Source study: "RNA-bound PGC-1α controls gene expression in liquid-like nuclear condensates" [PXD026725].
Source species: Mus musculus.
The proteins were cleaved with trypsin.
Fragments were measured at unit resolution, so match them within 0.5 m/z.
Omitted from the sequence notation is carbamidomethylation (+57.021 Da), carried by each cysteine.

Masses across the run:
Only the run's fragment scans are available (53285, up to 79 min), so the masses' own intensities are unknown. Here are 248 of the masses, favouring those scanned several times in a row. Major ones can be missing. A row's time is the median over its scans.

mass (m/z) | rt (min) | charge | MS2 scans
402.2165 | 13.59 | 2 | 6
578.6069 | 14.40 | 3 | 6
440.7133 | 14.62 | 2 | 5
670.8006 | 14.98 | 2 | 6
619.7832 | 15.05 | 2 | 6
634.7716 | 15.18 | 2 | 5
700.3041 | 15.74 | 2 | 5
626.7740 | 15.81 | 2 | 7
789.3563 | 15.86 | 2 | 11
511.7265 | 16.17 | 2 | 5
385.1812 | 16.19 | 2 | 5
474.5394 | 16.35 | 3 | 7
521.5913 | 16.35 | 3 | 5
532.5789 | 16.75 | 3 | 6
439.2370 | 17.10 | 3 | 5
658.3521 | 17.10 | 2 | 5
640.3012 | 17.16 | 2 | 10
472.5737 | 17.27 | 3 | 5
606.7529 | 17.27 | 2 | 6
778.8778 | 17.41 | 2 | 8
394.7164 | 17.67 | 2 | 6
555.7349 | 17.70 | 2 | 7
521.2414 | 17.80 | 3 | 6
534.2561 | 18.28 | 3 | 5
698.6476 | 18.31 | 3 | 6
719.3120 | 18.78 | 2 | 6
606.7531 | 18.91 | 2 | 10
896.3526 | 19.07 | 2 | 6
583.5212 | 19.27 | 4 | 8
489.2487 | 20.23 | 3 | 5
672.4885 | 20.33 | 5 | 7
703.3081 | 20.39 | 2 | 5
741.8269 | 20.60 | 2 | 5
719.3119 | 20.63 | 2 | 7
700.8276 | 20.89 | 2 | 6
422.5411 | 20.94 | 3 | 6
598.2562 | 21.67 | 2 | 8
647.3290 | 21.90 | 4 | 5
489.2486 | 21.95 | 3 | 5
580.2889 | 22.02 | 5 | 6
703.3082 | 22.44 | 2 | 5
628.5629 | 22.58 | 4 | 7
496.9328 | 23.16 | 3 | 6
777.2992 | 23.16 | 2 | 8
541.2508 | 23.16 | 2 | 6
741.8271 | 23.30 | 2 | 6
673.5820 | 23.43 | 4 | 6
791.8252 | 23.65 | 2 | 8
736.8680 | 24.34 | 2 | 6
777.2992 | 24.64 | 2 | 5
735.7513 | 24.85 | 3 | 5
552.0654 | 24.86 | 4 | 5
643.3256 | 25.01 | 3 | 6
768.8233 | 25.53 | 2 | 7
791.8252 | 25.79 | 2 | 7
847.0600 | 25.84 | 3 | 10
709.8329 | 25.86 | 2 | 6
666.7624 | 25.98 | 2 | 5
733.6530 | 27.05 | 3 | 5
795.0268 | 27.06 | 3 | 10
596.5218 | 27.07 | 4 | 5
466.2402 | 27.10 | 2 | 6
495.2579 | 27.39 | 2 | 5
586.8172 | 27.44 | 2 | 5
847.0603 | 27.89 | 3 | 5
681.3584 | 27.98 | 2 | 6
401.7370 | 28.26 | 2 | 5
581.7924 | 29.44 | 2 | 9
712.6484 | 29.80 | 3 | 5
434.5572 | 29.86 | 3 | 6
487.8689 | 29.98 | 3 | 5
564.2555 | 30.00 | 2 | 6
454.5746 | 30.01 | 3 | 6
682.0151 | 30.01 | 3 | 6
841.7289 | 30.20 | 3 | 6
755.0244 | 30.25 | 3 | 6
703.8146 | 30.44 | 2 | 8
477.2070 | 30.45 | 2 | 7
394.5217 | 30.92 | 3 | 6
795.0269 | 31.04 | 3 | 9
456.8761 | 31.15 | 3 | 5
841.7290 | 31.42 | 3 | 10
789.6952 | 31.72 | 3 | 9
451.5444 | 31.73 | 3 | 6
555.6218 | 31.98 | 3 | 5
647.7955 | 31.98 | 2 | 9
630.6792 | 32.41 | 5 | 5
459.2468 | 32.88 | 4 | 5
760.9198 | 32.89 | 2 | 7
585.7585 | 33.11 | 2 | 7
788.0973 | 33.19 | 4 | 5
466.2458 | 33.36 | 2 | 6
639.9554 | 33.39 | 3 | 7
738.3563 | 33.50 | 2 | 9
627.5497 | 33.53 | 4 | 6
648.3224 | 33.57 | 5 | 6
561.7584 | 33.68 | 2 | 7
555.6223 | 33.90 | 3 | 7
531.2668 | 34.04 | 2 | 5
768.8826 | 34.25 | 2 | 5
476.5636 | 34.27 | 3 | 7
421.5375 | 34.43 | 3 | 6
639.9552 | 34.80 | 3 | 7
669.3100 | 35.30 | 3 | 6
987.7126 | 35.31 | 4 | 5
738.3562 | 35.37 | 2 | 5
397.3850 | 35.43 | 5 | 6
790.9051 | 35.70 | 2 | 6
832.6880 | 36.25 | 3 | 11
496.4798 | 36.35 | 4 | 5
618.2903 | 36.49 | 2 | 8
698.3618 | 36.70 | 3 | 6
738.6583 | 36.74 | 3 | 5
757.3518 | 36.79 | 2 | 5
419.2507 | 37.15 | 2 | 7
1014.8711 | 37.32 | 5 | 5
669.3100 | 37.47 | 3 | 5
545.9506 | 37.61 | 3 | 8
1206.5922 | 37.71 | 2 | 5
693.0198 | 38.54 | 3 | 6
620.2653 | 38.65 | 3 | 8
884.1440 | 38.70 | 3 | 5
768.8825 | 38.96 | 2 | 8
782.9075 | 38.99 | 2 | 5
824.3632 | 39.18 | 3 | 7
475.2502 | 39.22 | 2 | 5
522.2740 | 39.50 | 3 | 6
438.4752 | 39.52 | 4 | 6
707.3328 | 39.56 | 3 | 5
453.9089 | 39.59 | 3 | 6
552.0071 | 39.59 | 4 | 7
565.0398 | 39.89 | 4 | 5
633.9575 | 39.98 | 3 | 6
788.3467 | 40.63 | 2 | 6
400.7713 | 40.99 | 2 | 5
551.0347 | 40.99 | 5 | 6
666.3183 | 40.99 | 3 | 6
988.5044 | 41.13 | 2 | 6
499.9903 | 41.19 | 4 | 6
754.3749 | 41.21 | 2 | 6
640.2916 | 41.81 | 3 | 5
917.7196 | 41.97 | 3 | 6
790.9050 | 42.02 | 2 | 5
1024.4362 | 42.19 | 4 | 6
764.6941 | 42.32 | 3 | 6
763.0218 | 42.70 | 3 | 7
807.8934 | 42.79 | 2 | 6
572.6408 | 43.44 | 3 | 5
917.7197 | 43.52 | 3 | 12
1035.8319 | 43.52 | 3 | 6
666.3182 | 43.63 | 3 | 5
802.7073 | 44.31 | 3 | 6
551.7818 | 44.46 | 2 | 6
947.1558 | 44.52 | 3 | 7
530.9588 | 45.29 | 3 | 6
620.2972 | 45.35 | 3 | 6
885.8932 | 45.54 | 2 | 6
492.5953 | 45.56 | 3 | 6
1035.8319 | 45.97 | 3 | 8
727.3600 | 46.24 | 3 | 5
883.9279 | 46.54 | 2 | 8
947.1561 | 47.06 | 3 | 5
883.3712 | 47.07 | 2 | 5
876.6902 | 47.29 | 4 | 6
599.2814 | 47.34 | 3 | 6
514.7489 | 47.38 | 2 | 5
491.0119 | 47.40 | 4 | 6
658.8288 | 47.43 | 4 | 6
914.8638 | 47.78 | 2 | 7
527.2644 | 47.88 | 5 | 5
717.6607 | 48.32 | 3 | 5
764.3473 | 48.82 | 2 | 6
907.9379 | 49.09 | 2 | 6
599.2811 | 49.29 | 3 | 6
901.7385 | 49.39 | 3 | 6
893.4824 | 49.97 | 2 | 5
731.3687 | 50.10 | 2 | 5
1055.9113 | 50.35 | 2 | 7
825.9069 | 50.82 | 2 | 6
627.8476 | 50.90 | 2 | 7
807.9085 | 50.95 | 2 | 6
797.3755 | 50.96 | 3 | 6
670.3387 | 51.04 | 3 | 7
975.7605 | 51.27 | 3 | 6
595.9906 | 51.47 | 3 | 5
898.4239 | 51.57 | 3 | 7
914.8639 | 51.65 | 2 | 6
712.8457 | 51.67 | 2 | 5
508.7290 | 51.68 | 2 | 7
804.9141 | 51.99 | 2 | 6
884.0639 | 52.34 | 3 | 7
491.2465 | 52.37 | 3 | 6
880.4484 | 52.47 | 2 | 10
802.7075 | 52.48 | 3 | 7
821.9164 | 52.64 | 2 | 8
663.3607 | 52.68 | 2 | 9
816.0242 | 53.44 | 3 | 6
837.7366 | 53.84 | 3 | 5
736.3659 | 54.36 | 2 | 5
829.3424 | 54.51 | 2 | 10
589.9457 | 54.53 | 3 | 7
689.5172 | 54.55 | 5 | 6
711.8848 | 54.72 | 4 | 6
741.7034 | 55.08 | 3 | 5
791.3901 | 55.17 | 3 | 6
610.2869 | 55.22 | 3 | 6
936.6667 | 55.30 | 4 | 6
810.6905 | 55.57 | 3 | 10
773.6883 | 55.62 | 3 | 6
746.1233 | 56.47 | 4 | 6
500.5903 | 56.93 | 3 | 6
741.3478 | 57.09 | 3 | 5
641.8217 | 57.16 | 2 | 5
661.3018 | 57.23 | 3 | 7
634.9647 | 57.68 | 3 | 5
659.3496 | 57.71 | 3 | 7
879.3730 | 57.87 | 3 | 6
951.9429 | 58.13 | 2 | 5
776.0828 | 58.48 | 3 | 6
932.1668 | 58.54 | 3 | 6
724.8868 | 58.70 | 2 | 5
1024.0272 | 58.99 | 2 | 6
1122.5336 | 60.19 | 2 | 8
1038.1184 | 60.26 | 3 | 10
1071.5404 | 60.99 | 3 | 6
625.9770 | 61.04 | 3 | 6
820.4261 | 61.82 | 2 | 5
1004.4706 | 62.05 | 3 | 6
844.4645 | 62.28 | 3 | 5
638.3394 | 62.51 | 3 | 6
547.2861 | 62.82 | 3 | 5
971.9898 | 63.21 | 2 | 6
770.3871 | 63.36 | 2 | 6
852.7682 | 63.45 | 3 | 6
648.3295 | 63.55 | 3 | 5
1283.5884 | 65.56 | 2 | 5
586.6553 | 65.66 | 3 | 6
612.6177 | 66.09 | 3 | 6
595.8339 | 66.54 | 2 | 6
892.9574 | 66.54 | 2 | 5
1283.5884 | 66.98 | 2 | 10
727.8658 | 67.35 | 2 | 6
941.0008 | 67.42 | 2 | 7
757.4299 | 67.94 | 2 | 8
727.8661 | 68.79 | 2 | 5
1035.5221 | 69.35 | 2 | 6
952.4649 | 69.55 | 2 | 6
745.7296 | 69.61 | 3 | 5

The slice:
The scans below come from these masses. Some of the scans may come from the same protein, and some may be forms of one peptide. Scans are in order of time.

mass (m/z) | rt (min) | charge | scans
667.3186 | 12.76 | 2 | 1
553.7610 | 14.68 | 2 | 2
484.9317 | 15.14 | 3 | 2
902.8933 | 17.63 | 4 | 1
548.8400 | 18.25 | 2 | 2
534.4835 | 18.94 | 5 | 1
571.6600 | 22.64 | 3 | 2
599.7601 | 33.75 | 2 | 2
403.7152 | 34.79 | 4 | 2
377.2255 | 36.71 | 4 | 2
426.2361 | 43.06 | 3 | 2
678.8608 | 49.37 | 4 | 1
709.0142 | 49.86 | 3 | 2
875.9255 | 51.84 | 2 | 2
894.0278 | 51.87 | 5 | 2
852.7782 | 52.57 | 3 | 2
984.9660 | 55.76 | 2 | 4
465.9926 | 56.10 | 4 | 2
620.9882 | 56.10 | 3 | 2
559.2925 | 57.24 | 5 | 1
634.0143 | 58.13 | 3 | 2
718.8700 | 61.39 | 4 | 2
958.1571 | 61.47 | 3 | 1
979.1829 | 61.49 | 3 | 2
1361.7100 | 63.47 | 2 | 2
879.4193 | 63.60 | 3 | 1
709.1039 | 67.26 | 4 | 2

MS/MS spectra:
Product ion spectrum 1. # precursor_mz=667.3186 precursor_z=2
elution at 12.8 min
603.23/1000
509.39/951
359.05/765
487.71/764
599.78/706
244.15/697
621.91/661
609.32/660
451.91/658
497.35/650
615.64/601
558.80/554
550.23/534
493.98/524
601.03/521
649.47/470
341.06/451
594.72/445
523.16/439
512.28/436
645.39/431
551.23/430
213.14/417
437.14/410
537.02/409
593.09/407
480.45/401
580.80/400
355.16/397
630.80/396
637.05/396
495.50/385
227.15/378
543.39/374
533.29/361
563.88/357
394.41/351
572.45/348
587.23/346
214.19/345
Peaks accounted for: nothing assigned
Putative peptide: not identified

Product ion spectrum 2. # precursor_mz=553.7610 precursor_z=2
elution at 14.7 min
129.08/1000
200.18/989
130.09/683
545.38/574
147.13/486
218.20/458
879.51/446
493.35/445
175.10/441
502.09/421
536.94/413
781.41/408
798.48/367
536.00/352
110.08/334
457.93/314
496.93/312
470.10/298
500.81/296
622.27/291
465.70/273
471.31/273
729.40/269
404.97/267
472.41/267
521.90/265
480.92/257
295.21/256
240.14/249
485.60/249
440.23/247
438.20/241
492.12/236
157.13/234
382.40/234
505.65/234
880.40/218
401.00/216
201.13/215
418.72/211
Peaks accounted for: nothing assigned
Putative peptide: no reliable match

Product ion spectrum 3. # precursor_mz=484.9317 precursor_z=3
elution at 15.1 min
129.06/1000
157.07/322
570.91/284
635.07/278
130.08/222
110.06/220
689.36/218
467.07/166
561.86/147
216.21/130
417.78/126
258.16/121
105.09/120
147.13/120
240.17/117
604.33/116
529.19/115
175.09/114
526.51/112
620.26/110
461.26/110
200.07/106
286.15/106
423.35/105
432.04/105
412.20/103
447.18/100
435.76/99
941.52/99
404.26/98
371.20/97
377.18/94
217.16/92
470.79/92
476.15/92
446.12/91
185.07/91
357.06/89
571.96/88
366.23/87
Peaks accounted for: y1 +K at 147.13, y3 +KE at 404.26, y5 +AE at 604.33, y6 2+ +H at 371.20, y7 2+ +E at 435.76, y8 +A at 941.52, y10 2+ +AQ at 570.91, y11 2+ +K at 635.07, b2 +AL at 185.07, y1-H2O at 129.06, y2-H2O at 258.16, b4-H2O at 366.23, a2 or b3 2+ at 157.07, H immonium at 110.06
Putative peptide: ALKAQAEHAEKEK, 99%
From: Bromodomain-containing protein 4 (Brd4, Q9ESU6)

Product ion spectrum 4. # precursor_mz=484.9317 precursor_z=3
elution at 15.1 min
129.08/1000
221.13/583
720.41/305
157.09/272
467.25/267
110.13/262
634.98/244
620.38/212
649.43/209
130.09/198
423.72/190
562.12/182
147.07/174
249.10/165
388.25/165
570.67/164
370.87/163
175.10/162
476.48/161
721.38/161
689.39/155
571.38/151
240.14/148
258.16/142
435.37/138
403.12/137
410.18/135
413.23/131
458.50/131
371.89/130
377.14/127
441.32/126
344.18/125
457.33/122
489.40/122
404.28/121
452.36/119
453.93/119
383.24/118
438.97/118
Same precursor as scan 3 and at about the same time. Recurring here: that scan's y1, y10 2+ and y11 2+.
Peaks accounted for: y1 +K at 147.07, y10 2+ at 570.67, y11 2+ +K at 634.98, y1-H2O at 129.08, a2 or b3 2+ at 157.09, H immonium at 110.13
Putative peptide: ALKAQAEHAEKEK, 99%
From: Bromodomain-containing protein 4 (Brd4, Q9ESU6)

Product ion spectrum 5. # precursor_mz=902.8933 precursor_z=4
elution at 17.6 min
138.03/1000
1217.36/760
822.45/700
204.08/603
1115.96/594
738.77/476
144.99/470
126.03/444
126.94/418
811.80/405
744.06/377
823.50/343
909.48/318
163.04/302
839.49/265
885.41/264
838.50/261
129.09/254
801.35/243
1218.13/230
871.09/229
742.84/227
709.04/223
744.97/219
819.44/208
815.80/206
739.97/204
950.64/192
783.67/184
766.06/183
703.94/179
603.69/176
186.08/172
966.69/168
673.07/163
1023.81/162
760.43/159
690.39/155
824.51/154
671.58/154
Peaks accounted for: nothing assigned
Putative peptide: no confident match

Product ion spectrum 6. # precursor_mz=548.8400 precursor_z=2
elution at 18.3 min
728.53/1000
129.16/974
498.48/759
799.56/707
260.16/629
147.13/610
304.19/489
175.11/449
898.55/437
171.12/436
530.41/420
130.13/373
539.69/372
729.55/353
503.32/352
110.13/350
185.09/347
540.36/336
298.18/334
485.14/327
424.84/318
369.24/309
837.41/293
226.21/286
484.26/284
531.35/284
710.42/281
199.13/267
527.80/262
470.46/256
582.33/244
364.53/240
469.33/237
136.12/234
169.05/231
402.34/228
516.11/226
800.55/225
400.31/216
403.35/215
Peaks accounted for: y1 +K at 147.13, y2 +L at 260.16, y4 +KD at 503.32, y6 +PK at 728.53, y7 +A at 799.56, y7 2+ at 400.31, y8 +V at 898.55, y9 2+ +P at 498.48, b2 +TP at 199.13, b3 +V at 298.18, b4 +A at 369.24, b8 at 837.41, y1-H2O at 129.16, y6-H2O at 710.42, a2 at 171.12, precursor-H2O 2+ at 539.69, y6 iso1 at 729.55, y7 iso1 at 800.55
Putative peptide: TPVAPKKDLK, 99%
From: Bromodomain-containing protein 4 (Brd4, Q9ESU6)

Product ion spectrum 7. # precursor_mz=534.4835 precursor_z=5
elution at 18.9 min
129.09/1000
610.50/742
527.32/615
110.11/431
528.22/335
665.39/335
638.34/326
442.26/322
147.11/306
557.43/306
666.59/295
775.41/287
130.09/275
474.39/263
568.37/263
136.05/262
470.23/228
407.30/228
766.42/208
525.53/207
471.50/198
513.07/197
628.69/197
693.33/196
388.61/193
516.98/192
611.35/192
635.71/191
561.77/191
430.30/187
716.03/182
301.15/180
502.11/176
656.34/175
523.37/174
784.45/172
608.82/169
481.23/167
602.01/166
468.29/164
Peaks accounted for: y1 +K at 147.11, y4 +GPE at 430.30, y5 +P at 527.32, y10 2+ at 561.77, y11 2+ +P at 610.50, b5 at 557.43, b6 +V at 656.34, b7 +K at 784.45, y1-H2O at 129.09, y7-NH3 at 775.41, b4-H2O at 442.26, b6-H2O at 638.34, b7-H2O at 766.42, b13-H2O 2+ at 716.03, H immonium at 110.11
Putative peptide: ESSRPVKPPKKDVPDSQQHPGPEK via the M+1 peak, 90%
From: Bromodomain-containing protein 4 (Brd4, Q9ESU6)

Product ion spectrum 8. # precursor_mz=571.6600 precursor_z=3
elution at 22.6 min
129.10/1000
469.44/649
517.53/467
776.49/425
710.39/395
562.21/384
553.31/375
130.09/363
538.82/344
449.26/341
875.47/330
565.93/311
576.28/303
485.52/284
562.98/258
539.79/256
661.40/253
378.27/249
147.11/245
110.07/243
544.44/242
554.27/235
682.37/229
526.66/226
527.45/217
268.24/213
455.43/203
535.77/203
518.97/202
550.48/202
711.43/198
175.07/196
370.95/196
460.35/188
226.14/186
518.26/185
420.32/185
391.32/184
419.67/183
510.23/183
Peaks accounted for: y1 +K at 147.11, y4 +GSS at 378.27, y5 +A at 449.26, y6 +I at 562.21, y7 +V at 661.40, y8 +D at 776.49, y9 +V at 875.47, b4 at 510.23, b6 +AE at 710.39, b7 2+ +K at 419.67, b8 2+ +V at 469.44, b9 2+ +D at 526.66, b10 2+ +V at 576.28, b2-NH3 at 268.24, b8-H2O 2+ at 460.35, a6 at 682.37, a1 or y1-H2O at 129.10, b9-NH3 2+ or b9-H2O 2+ at 518.26, precursor-H2O 3+ at 565.93, b6 iso1 at 711.43
Putative peptide: RKPQAEKVDVIAGSSK, 99%
From: Bromodomain-containing protein 4 (Brd4, Q9ESU6)

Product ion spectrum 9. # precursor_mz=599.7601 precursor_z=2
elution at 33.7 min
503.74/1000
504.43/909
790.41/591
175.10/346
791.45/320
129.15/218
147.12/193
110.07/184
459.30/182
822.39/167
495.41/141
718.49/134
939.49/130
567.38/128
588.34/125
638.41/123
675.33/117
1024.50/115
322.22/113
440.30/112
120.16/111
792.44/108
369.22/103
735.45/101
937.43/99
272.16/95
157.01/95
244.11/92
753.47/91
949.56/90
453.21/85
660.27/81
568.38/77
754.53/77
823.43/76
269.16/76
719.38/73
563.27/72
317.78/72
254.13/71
Peaks accounted for: y2 +FR at 322.22, y3 +H at 459.30, y4 +E at 588.34, y5 +F at 735.45, y6 +S at 822.39, y7 +D at 937.43, y8 +S at 1024.50, b2-H2O at 157.01, b3-H2O at 244.11, a2 at 147.12, b2 or y1 at 175.10, y8-H2O 2+ or b9-H2O 2+ at 503.74, H immonium at 110.07, F immonium at 120.16, y6 iso1 at 823.43
Putative peptide: SSSDSFEHFR, 99%
From: Bromodomain-containing protein 4 (Brd4, Q9ESU6)

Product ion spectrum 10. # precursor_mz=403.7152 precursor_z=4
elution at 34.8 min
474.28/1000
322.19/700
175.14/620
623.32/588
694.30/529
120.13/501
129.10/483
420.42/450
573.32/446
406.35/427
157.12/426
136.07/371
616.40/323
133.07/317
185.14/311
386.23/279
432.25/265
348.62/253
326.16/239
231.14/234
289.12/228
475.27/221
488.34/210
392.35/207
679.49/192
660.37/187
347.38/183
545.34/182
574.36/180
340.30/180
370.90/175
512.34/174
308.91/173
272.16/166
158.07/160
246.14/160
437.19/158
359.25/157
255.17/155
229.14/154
Peaks accounted for: y1 +R at 175.14, y2 +N at 289.12, y4 +AN at 474.28, y5 +V at 573.32, y6 +S at 660.37, y10 2+ at 545.34, b7 at 679.49, b7 2+ at 340.30, b8 2+ +C at 420.42, y1-H2O at 157.12, y2-NH3 at 272.16, y3-NH3 at 386.23, b3-H2O at 255.17, y4 iso1 at 475.27, y5 iso1 at 574.36
Putative peptide: SGKHIGVCISVANNR, 99%
From: Heterogeneous nuclear ribonucleoprotein Q (Syncrip, Q7TMK9)

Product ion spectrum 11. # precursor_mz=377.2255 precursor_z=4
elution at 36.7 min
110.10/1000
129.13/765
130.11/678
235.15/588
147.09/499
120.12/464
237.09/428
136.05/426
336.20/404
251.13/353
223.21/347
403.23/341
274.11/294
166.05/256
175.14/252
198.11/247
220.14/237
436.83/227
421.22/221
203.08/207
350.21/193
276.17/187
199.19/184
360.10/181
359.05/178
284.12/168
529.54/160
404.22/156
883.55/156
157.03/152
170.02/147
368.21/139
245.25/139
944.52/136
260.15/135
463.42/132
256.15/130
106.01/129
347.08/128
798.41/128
Peaks accounted for: y1 +K at 147.09, y2 +L at 260.15, y3 +S at 347.08, y8 at 944.52, y9 2+ +I at 529.54, y11 3+ +HI at 436.83, b3 +VVH at 336.20, y1-H2O at 129.13, a4 at 421.22, H immonium at 110.10
Putative peptide: VVHIIQSREPSLK, 99%
From: Bromodomain-containing protein 4 (Brd4, Q9ESU6)

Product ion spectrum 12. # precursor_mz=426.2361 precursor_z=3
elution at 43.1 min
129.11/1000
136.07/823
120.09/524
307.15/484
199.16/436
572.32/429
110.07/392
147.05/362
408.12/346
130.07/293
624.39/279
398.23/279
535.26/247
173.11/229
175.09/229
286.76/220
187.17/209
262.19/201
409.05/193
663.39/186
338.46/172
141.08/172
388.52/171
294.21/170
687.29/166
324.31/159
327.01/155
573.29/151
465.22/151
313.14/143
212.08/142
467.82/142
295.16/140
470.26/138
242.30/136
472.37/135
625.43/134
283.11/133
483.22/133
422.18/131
Peaks accounted for: y1 +K at 147.05, y2 +C at 307.15, y3 +D at 422.18, y4 +L at 535.26, y5 +K at 663.39, y8 2+ +SAL at 467.82, y1-H2O at 129.11, b5-H2O 2+ at 242.30, b2-H2O or y3 2+ at 212.08
Putative peptide: QTLSALKLDCK, 99%
From: N-acylneuraminate cytidylyltransferase (Cmas, Q99KK2)

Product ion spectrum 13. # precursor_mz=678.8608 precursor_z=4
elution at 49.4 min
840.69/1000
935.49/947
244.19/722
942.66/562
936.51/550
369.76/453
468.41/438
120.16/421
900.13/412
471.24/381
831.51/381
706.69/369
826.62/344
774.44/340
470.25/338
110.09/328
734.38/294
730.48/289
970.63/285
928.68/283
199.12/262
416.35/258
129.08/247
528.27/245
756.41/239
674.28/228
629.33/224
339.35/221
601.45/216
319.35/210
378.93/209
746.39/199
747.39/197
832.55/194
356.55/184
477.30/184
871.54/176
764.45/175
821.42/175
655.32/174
Peaks accounted for: y2 +PK at 244.19, y4 +PE at 470.25, y9 at 935.49, y9 2+ at 468.41, y11 2+ +HE at 601.45, y13 2+ +PI at 706.69, b4 at 471.24, b7 +TTT at 774.44, y8-NH3 at 821.42, b6-H2O at 655.32, a7 at 746.39, a1 or y1-H2O at 129.08, b14 2+ or b7-H2O at 756.41, H immonium at 110.09, y9 iso1 at 936.51
Putative peptide: RKADTTTPTTIDPIHEPPSLAPEPK, 90%
From: Bromodomain-containing protein 4 (Brd4, Q9ESU6)

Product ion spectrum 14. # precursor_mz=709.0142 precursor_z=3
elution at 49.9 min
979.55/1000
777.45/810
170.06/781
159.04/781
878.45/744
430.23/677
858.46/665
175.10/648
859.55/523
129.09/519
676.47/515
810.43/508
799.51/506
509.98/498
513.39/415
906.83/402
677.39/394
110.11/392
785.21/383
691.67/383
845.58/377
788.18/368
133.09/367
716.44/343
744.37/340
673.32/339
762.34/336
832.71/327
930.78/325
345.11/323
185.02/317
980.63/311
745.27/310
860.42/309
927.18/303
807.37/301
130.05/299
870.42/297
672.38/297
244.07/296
Peaks accounted for: y1 +R at 175.10, y5 at 676.47, y6 +T at 777.45, y7 +T at 878.45, y8 +T at 979.55, y11 2+ +NCQ at 691.67, y15 2+ at 906.83, b5 at 513.39, b6 +C at 673.32, b7 +A at 744.37, b8 +N at 858.46, b9 2+ +C at 509.98, a1 at 129.09, W immonium at 159.04, y8 iso1 at 980.63
Putative peptide: RVGLSCANCQTTTTTLWR, 99%
From: Transcription factor GATA-4 (Gata4, Q08369)

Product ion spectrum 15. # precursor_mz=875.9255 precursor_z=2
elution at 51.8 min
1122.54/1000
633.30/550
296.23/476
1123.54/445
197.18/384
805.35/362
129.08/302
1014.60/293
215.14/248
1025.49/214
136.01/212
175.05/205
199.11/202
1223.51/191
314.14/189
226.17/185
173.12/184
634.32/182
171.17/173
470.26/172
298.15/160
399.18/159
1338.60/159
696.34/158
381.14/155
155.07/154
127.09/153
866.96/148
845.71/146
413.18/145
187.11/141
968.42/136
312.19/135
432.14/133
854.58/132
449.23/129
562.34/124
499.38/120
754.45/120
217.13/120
Peaks accounted for: y1 +R at 175.05, y3 +NC at 449.23, y4 +I at 562.34, y5 +A at 633.30, y7 +GD at 805.35, y8 +Y at 968.42, y9 +G at 1025.49, y10 +P at 1122.54, y11 +T at 1223.51, y12 +D at 1338.60, b2 +LT at 215.14, b3 +V at 314.14, b4 +V at 413.18, y3-NH3 at 432.14, b2-H2O at 197.18, b3-H2O at 296.23, a2 at 187.11, precursor-H2O 2+ at 866.96, Y immonium at 136.01, y5 iso1 at 634.32, y10 iso1 at 1123.54
Putative peptide: LTVVDTPGYGDAINCR, 99%
From: Septin-2 (Septin2, P42208)

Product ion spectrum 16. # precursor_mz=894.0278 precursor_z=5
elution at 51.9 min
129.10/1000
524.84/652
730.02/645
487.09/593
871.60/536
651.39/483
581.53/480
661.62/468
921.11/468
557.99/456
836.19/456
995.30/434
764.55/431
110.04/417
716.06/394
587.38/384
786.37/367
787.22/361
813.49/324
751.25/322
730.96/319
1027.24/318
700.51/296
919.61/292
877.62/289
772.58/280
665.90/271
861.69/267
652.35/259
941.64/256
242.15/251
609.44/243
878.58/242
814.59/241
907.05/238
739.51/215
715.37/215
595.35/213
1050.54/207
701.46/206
Peaks accounted for: nothing assigned
Putative peptide: unidentified

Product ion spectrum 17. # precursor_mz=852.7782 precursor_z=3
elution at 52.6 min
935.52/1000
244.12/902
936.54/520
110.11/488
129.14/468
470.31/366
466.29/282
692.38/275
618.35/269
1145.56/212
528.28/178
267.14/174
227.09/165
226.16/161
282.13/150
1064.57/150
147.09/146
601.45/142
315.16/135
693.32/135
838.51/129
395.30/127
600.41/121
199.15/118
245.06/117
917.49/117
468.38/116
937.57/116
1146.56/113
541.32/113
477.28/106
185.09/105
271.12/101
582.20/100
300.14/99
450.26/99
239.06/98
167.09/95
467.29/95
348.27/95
Relative to scan 13, this peptide measures about 156.10 Da lighter. Shared peaks include scan 13's y2, y4, y9, y9 2+ and y11 2+. Moved by the same mass: scan 13's b4 to 315.16 (b3 here), b7 to 618.35 (b6 here).
Peaks accounted for: y1 +K at 147.09, y2 +P at 244.12, y4 +PE at 470.31, y5 +A at 541.32, y5 2+ at 271.12, y8 +PSL at 838.51, y9 +P at 935.52, y9 2+ at 468.38, y10 +E at 1064.57, y11 2+ +H at 601.45, b3 +KAD at 315.16, b6 +TTT at 618.35, b9 +PTT at 917.49, b11 +ID at 1145.56, y1-H2O at 129.14, y2-H2O at 226.16, y2-NH3 at 227.09, H immonium at 110.11, y9 iso1 at 936.54, b11 iso1 at 1146.56
Putative peptide: KADTTTPTTIDPIHEPPSLAPEPK, 99%
From: Bromodomain-containing protein 4 (Brd4, Q9ESU6)

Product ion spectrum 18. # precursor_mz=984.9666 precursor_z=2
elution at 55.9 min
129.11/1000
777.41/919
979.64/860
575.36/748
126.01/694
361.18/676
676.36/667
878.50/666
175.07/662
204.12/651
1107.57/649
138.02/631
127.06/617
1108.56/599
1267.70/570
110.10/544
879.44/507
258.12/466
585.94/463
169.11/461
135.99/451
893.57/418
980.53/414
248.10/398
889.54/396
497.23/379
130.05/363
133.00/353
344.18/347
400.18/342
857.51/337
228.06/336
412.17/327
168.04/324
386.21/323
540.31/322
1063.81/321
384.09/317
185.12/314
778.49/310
Against scan 14, the neutral mass is about 156.10 Da lighter. The peaks in common include that scan's y1, y5, y6, y7 and y8.
Peaks accounted for: y1 +R at 175.07, y2 +W at 361.18, y4 +TL at 575.36, y5 +T at 676.36, y6 +T at 777.41, y7 +T at 878.50, y8 +T at 979.64, y9 +Q at 1107.57, y10 +C at 1267.70, a2 at 129.11, y6 iso1 at 778.49, y8 iso1 at 980.53
Putative peptide: VGLSCANCQTTTTTLWR, 99%
From: Transcription factor GATA-4 (Gata4, Q08369)

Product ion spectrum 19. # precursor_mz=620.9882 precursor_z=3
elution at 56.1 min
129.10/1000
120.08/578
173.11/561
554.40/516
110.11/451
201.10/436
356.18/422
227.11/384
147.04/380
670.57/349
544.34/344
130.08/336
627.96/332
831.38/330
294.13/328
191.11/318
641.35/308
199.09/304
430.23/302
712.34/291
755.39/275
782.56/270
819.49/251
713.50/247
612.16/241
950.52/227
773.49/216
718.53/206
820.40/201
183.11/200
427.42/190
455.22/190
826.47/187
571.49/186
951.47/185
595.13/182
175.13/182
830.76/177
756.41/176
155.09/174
Peaks accounted for: y1 +K at 147.04, y2 +F at 294.13, y4 +HL at 544.34, y7 +NYE at 950.52, y12 2+ at 782.56, y13 2+ +P at 831.38, y13 3+ at 554.40, b2 +LS at 201.10, b4 +PE at 427.42, y1-H2O at 129.10, y6-NH3 at 819.49, y12-H2O 2+ at 773.49, b2-H2O at 183.11, a2 at 173.11, b10 2+ or y9-H2O 2+ at 595.13, H immonium at 110.11, F immonium at 120.08
Putative peptide: LSPEEVQKNYEHLFK, 99%
From: Mitochondrial import inner membrane translocase subunit TIM16 (Pam16, Q9CQV1)

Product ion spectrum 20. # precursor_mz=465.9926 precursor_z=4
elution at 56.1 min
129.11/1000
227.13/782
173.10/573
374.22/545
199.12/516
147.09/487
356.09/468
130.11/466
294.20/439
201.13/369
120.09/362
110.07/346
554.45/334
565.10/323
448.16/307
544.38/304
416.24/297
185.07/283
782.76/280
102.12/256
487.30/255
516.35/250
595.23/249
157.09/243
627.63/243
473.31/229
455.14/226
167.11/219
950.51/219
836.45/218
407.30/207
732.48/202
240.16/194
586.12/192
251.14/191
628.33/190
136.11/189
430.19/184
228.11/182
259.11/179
Same neutral mass as scan 19, at another charge and at about the same time. Shared peaks include scan 19's b2, y1, y2, y4, y7, y12 2+ and y13 3+.
Peaks accounted for: y1 +K at 147.09, y2 +F at 294.20, y3 +L at 407.30, y4 +H at 544.38, y6 +YE at 836.45, y7 +N at 950.51, y12 2+ at 782.76, y13 3+ +P at 554.45, b2 +LS at 201.13, y1-H2O at 129.11, a2 at 173.10, H immonium at 110.07, F immonium at 120.09, Y immonium at 136.11
Putative peptide: LSPEEVQKNYEHLFK, 99%
From: Mitochondrial import inner membrane translocase subunit TIM16 (Pam16, Q9CQV1)

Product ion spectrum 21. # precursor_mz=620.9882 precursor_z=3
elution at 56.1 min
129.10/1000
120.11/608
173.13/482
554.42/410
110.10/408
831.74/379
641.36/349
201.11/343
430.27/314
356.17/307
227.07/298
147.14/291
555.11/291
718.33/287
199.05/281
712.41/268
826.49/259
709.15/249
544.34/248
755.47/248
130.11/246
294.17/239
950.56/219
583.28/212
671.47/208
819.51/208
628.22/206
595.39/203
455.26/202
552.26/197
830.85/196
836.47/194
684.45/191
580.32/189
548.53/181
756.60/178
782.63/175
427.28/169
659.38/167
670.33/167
Same precursor as scan 19 and at about the same time. The peaks in common include that scan's b2, b4, y1, y2, y4, y7, y12 2+ and y13 3+.
Peaks accounted for: y1 +K at 147.14, y2 +F at 294.17, y4 +HL at 544.34, y6 +YE at 836.47, y7 +N at 950.56, y12 2+ at 782.63, y13 2+ +P at 830.85, y13 3+ at 554.42, b2 +LS at 201.11, b4 +PE at 427.28, b11 2+ at 659.38, y1-H2O at 129.10, y6-NH3 at 819.51, a2 at 173.13, H immonium at 110.10, F immonium at 120.11
Putative peptide: LSPEEVQKNYEHLFK, 99%
From: Mitochondrial import inner membrane translocase subunit TIM16 (Pam16, Q9CQV1)

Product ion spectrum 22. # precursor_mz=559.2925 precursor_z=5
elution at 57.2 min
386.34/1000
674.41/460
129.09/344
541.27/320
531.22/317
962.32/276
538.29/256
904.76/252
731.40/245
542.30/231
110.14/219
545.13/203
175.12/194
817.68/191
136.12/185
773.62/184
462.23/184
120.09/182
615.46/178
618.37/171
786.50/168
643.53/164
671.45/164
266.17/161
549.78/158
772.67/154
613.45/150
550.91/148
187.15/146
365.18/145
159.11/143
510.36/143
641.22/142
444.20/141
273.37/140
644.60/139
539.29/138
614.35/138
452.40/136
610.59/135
Peaks accounted for: nothing assigned
Putative peptide: not identified

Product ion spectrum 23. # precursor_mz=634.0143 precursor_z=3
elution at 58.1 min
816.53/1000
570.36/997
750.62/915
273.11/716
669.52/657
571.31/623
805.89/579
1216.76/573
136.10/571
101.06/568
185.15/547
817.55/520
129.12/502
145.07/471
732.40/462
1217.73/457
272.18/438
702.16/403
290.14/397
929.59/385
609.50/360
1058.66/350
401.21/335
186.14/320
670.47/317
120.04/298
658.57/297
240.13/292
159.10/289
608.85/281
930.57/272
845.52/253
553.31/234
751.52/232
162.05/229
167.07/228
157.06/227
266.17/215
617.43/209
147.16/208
Peaks accounted for: y2 +PR at 272.18, y5 +GKI at 570.36, y6 +V at 669.52, y7 +F at 816.53, y8 +I at 929.59, y9 +E at 1058.66, y11 +GT at 1216.76, y11 2+ at 608.85, y12 2+ +V at 658.57, y13 2+ +S at 702.16, y14 2+ +P at 750.62, b2 +SG at 145.07, b3 +Q at 273.11, b4 +Q at 401.21, y1-H2O at 157.06, y5-NH3 at 553.31, F immonium at 120.04, y6 iso1 at 670.47, y7 iso1 at 817.55, y8 iso1 at 930.57, y11 iso1 at 1217.73
Putative peptide: SGQQPSVGTEIFVGKIPR, 99%
From: Heterogeneous nuclear ribonucleoprotein Q (Syncrip, Q7TMK9)

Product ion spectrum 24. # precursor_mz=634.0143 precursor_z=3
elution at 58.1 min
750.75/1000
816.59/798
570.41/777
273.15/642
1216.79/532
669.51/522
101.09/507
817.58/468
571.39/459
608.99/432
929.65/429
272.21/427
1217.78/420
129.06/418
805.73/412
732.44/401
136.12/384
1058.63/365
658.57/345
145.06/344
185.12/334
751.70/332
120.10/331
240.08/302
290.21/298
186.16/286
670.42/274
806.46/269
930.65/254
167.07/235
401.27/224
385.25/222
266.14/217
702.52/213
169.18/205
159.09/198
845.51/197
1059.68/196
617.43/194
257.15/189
Same precursor as scan 23 and at about the same time. Recurring here: that scan's y6, y7, y8, y9, y11, y11 2+, y12 2+ and y14 2+.
Peaks accounted for: y2 +PR at 272.21, y3 +I at 385.25, y4 2+ +K at 257.15, y5 +G at 570.41, y6 +V at 669.51, y7 +F at 816.59, y8 +I at 929.65, y9 +E at 1058.63, y11 +GT at 1216.79, y11 2+ at 608.99, y12 2+ +V at 658.57, y14 2+ +PS at 750.75, b2 +SG at 145.06, b3 +Q at 273.15, b4 +Q at 401.27, F immonium at 120.10, y6 iso1 at 670.42, y7 iso1 at 817.58, y8 iso1 at 930.65, y9 iso1 at 1059.68, y11 iso1 at 1217.78
Putative peptide: SGQQPSVGTEIFVGKIPR, 99%
From: Heterogeneous nuclear ribonucleoprotein Q (Syncrip, Q7TMK9)

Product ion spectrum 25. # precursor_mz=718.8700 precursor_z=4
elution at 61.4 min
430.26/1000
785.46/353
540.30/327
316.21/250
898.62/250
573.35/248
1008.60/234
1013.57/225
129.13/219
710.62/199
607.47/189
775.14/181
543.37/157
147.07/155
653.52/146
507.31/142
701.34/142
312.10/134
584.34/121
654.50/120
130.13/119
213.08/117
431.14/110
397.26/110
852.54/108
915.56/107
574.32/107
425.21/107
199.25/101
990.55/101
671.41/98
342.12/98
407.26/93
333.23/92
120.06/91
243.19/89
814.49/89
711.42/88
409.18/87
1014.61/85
Peaks accounted for: y5 at 573.35, y6 +K at 701.34, y7 +L at 814.49, y8 +T at 915.56, y12 2+ at 710.62, y8-NH3 at 898.62, b4-H2O at 409.18, a2 at 199.25, y13 2+ or b14-H2O 2+ at 775.14, F immonium at 120.06, y5 iso1 at 574.32
Putative peptide: EPSLKNSNPDEIEIDFETLKPSTLR, 90%
From: Bromodomain-containing protein 4 (Brd4, Q9ESU6)

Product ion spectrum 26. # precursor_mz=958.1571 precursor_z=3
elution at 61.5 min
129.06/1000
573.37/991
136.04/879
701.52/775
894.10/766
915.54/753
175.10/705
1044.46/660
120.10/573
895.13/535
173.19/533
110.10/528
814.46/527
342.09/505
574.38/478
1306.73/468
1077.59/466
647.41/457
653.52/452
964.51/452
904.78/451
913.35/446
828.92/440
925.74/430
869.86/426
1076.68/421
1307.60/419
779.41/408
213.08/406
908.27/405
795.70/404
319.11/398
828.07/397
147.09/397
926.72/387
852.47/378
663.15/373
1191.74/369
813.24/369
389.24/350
The same neutral mass as scan 25, in a different charge state and at about the same time. The peaks in common include scan 25's y5, y6, y7 and y8.
Peaks accounted for: y1 +R at 175.10, y3 +TL at 389.24, y5 +PS at 573.37, y6 +K at 701.52, y7 +L at 814.46, y8 +T at 915.54, y9 +E at 1044.46, y10 +F at 1191.74, y11 +D at 1306.73, b12 2+ at 663.15, b22 3+ at 828.92, F immonium at 120.10, y5 iso1 at 574.38, y11 iso1 at 1307.60
Putative peptide: EPSLKNSNPDEIEIDFETLKPSTLR, 90%
From: Bromodomain-containing protein 4 (Brd4, Q9ESU6)

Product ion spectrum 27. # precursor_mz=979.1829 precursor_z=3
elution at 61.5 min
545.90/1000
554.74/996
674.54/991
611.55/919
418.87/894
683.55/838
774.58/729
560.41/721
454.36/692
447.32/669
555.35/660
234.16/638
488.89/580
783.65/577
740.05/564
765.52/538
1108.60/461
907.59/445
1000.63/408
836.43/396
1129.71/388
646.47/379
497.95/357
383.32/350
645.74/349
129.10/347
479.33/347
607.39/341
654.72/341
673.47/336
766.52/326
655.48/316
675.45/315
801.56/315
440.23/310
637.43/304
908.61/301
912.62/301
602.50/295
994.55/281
Peaks accounted for: y2 +SK at 234.16, y4 +NV at 447.32, y5 +L at 560.41, y6 +I at 673.47, y7 +Q at 801.56, y9 +AQ at 1000.63, y10 +E at 1129.71, b5 at 479.33, b6 +Q at 607.39, b8 +SA at 765.52, b8 2+ at 383.32, b9 +A at 836.43, b9 2+ at 418.87, b10 +A at 907.59, b10 2+ at 454.36, b11 +S at 994.55, b11 2+ at 497.95, b12 +N at 1108.60, b13 2+ +L at 611.55, b15 2+ +SG at 683.55, b16 2+ +L at 740.05, b17 2+ +S at 783.65, b13-H2O 2+ at 602.50, b8 iso1 at 766.52, b10 iso1 at 908.61
Putative peptide: GRAGHQSAAASNLSGLSLQEAQQILNVSK, 99%
From: Mitochondrial import inner membrane translocase subunit TIM16 (Pam16, Q9CQV1)

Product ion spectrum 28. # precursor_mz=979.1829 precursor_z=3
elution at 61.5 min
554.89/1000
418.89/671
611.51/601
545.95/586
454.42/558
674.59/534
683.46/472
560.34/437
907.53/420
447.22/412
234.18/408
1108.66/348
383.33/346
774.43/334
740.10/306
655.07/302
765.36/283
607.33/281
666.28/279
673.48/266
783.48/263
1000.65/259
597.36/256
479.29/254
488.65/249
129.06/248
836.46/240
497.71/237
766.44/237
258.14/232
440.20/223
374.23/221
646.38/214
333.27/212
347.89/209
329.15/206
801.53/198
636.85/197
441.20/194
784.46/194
The same precursor as scan 27 and at about the same time. Shared peaks include scan 27's b15 2+, b16 2+, y2, y4, y5, y6, y7 and y9.
Peaks accounted for: y2 +SK at 234.18, y3 +V at 333.27, y4 +N at 447.22, y5 +L at 560.34, y6 +I at 673.48, y7 +Q at 801.53, y9 +AQ at 1000.65, b5 at 479.29, b6 +Q at 607.33, b7 2+ +S at 347.89, b8 +A at 765.36, b8 2+ at 383.33, b9 +A at 836.46, b9 2+ at 418.89, b10 +A at 907.53, b10 2+ at 454.42, b11 2+ +S at 497.71, b12 +N at 1108.66, b12 2+ at 554.89, b13 2+ +L at 611.51, b14 2+ +S at 655.07, b15 2+ +G at 683.46, b16 2+ +L at 740.10, y1-H2O at 129.06, b15-H2O 2+ at 674.59, b17-H2O 2+ at 774.43, b17 2+ or y7-H2O at 783.48
Putative peptide: GRAGHQSAAASNLSGLSLQEAQQILNVSK, 99%
From: Mitochondrial import inner membrane translocase subunit TIM16 (Pam16, Q9CQV1)

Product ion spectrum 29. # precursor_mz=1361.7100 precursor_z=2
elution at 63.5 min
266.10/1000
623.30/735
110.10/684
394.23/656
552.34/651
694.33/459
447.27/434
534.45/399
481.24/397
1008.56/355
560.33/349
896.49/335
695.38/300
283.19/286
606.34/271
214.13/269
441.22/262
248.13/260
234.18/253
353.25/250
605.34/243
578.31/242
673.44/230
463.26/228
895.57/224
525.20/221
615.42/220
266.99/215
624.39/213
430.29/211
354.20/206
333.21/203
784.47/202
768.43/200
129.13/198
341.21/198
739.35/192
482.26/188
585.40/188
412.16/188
Against scan 27, the neutral mass is about 213.12 Da lighter. The peaks in common include that scan's y2, y4, y5 and y6. Moved by the same mass: that scan's b5 to 266.10 (b3 here), b6 to 394.23 (b4 here), b8 to 552.34 (b6 here), b9 to 623.30 (b7 here), b10 to 694.33 (b8 here).
Peaks accounted for: y2 +SK at 234.18, y3 +V at 333.21, y4 +N at 447.27, y5 +L at 560.33, y6 +I at 673.44, b2 +AG at 129.13, b3 +H at 266.10, b4 +Q at 394.23, b5 +S at 481.24, b6 +A at 552.34, b7 +A at 623.30, b8 +A at 694.33, b10 +SN at 895.57, b11 +L at 1008.56, y4-NH3 at 430.29, y7-NH3 at 784.47, b3-H2O at 248.13, b5-H2O at 463.26, b7-H2O at 605.34, b7-NH3 at 606.34, H immonium at 110.10, b7 iso1 at 624.39
Putative peptide: AGHQSAAASNLSGLSLQEAQQILNVSK, 99%
From: Mitochondrial import inner membrane translocase subunit TIM16 (Pam16, Q9CQV1)

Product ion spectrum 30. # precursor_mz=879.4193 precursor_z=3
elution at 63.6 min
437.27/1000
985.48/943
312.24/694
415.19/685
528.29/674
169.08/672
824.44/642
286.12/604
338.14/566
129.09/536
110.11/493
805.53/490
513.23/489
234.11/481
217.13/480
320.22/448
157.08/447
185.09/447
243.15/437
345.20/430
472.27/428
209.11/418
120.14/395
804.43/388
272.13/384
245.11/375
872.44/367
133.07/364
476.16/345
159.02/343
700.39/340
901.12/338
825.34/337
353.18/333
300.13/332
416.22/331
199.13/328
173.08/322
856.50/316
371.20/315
Peaks accounted for: y2 +SK at 234.11, y4 +LE at 476.16, y7 +WAA at 804.43, b2 +HA at 209.11, b3 +E at 338.14, b4 +V at 437.27, y1-H2O at 129.09, H immonium at 110.11, F immonium at 120.14, W immonium at 159.02
Putative peptide: HAEVPPGTCPVDPFEAQWAALESK, 90%
From: Protein numb homolog (Numb, Q9QZS3)

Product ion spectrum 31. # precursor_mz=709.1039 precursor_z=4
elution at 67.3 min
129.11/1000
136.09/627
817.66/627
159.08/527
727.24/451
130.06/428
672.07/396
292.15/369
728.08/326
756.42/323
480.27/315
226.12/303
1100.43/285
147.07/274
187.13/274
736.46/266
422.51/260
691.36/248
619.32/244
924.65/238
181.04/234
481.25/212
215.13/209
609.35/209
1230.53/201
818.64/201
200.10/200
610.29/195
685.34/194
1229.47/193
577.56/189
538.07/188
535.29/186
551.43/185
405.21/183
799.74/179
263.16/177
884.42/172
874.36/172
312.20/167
Peaks accounted for: nothing assigned
Putative peptide: no confident match

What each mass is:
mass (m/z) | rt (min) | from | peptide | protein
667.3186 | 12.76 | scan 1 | no label | -
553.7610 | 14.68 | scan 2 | no label | -
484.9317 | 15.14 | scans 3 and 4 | ALKAQAEHAEKEK | Brd4
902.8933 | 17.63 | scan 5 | no label | -
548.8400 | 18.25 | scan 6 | TPVAPKKDLK | Brd4
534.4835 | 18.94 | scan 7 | ESSRPVKPPKKDVPDSQQHPGPEK via the M+1 peak | Brd4
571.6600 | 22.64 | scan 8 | RKPQAEKVDVIAGSSK | Brd4
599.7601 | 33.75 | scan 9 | SSSDSFEHFR | Brd4
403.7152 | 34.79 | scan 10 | SGKHIGVCISVANNR | Syncrip
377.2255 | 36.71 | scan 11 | VVHIIQSREPSLK | Brd4
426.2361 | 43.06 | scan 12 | QTLSALKLDCK | Cmas
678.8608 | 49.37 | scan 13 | RKADTTTPTTIDPIHEPPSLAPEPK | Brd4
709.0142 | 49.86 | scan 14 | RVGLSCANCQTTTTTLWR | Gata4
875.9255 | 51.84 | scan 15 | LTVVDTPGYGDAINCR | Septin2
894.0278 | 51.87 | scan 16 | no label | -
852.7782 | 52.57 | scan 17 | KADTTTPTTIDPIHEPPSLAPEPK | Brd4
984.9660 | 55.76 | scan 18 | VGLSCANCQTTTTTLWR | Gata4
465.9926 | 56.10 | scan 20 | LSPEEVQKNYEHLFK | Pam16
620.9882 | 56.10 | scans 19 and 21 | LSPEEVQKNYEHLFK | Pam16
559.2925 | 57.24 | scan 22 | no label | -
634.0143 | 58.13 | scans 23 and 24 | SGQQPSVGTEIFVGKIPR | Syncrip
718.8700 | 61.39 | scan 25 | EPSLKNSNPDEIEIDFETLKPSTLR | Brd4
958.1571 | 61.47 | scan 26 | EPSLKNSNPDEIEIDFETLKPSTLR | Brd4
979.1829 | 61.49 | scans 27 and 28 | GRAGHQSAAASNLSGLSLQEAQQILNVSK | Pam16
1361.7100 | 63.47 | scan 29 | AGHQSAAASNLSGLSLQEAQQILNVSK | Pam16
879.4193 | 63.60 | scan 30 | HAEVPPGTCPVDPFEAQWAALESK | Numb
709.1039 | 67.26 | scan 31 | no label | -

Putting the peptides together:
- Scans 3, 4, 6, 7, 8, 9, 11, 13, 17, 25 and 26: 9 peptides of Bromodomain-containing protein 4 (Brd4, Q9ESU6). These scans cover residues 291-315, 324-347, 634-666, 680-695, 1222-1231, 1255-1264 and 1276-1288 of its 1400 residues.
- Scans 10, 23 and 24: 2 peptides of Heterogeneous nuclear ribonucleoprotein Q (Syncrip, Q7TMK9). These scans cover residues 154-171 and 230-244 of its 623 residues.
- Scans 14 and 18: 2 peptides of Transcription factor GATA-4 (Gata4, Q08369). These scans cover residues 265-282 of its 441 residues.
- Scans 19, 20, 21, 27, 28 and 29: 3 peptides of Mitochondrial import inner membrane translocase subunit TIM16 (Pam16, Q9CQV1). These scans cover residues 39-82 of its 125 residues.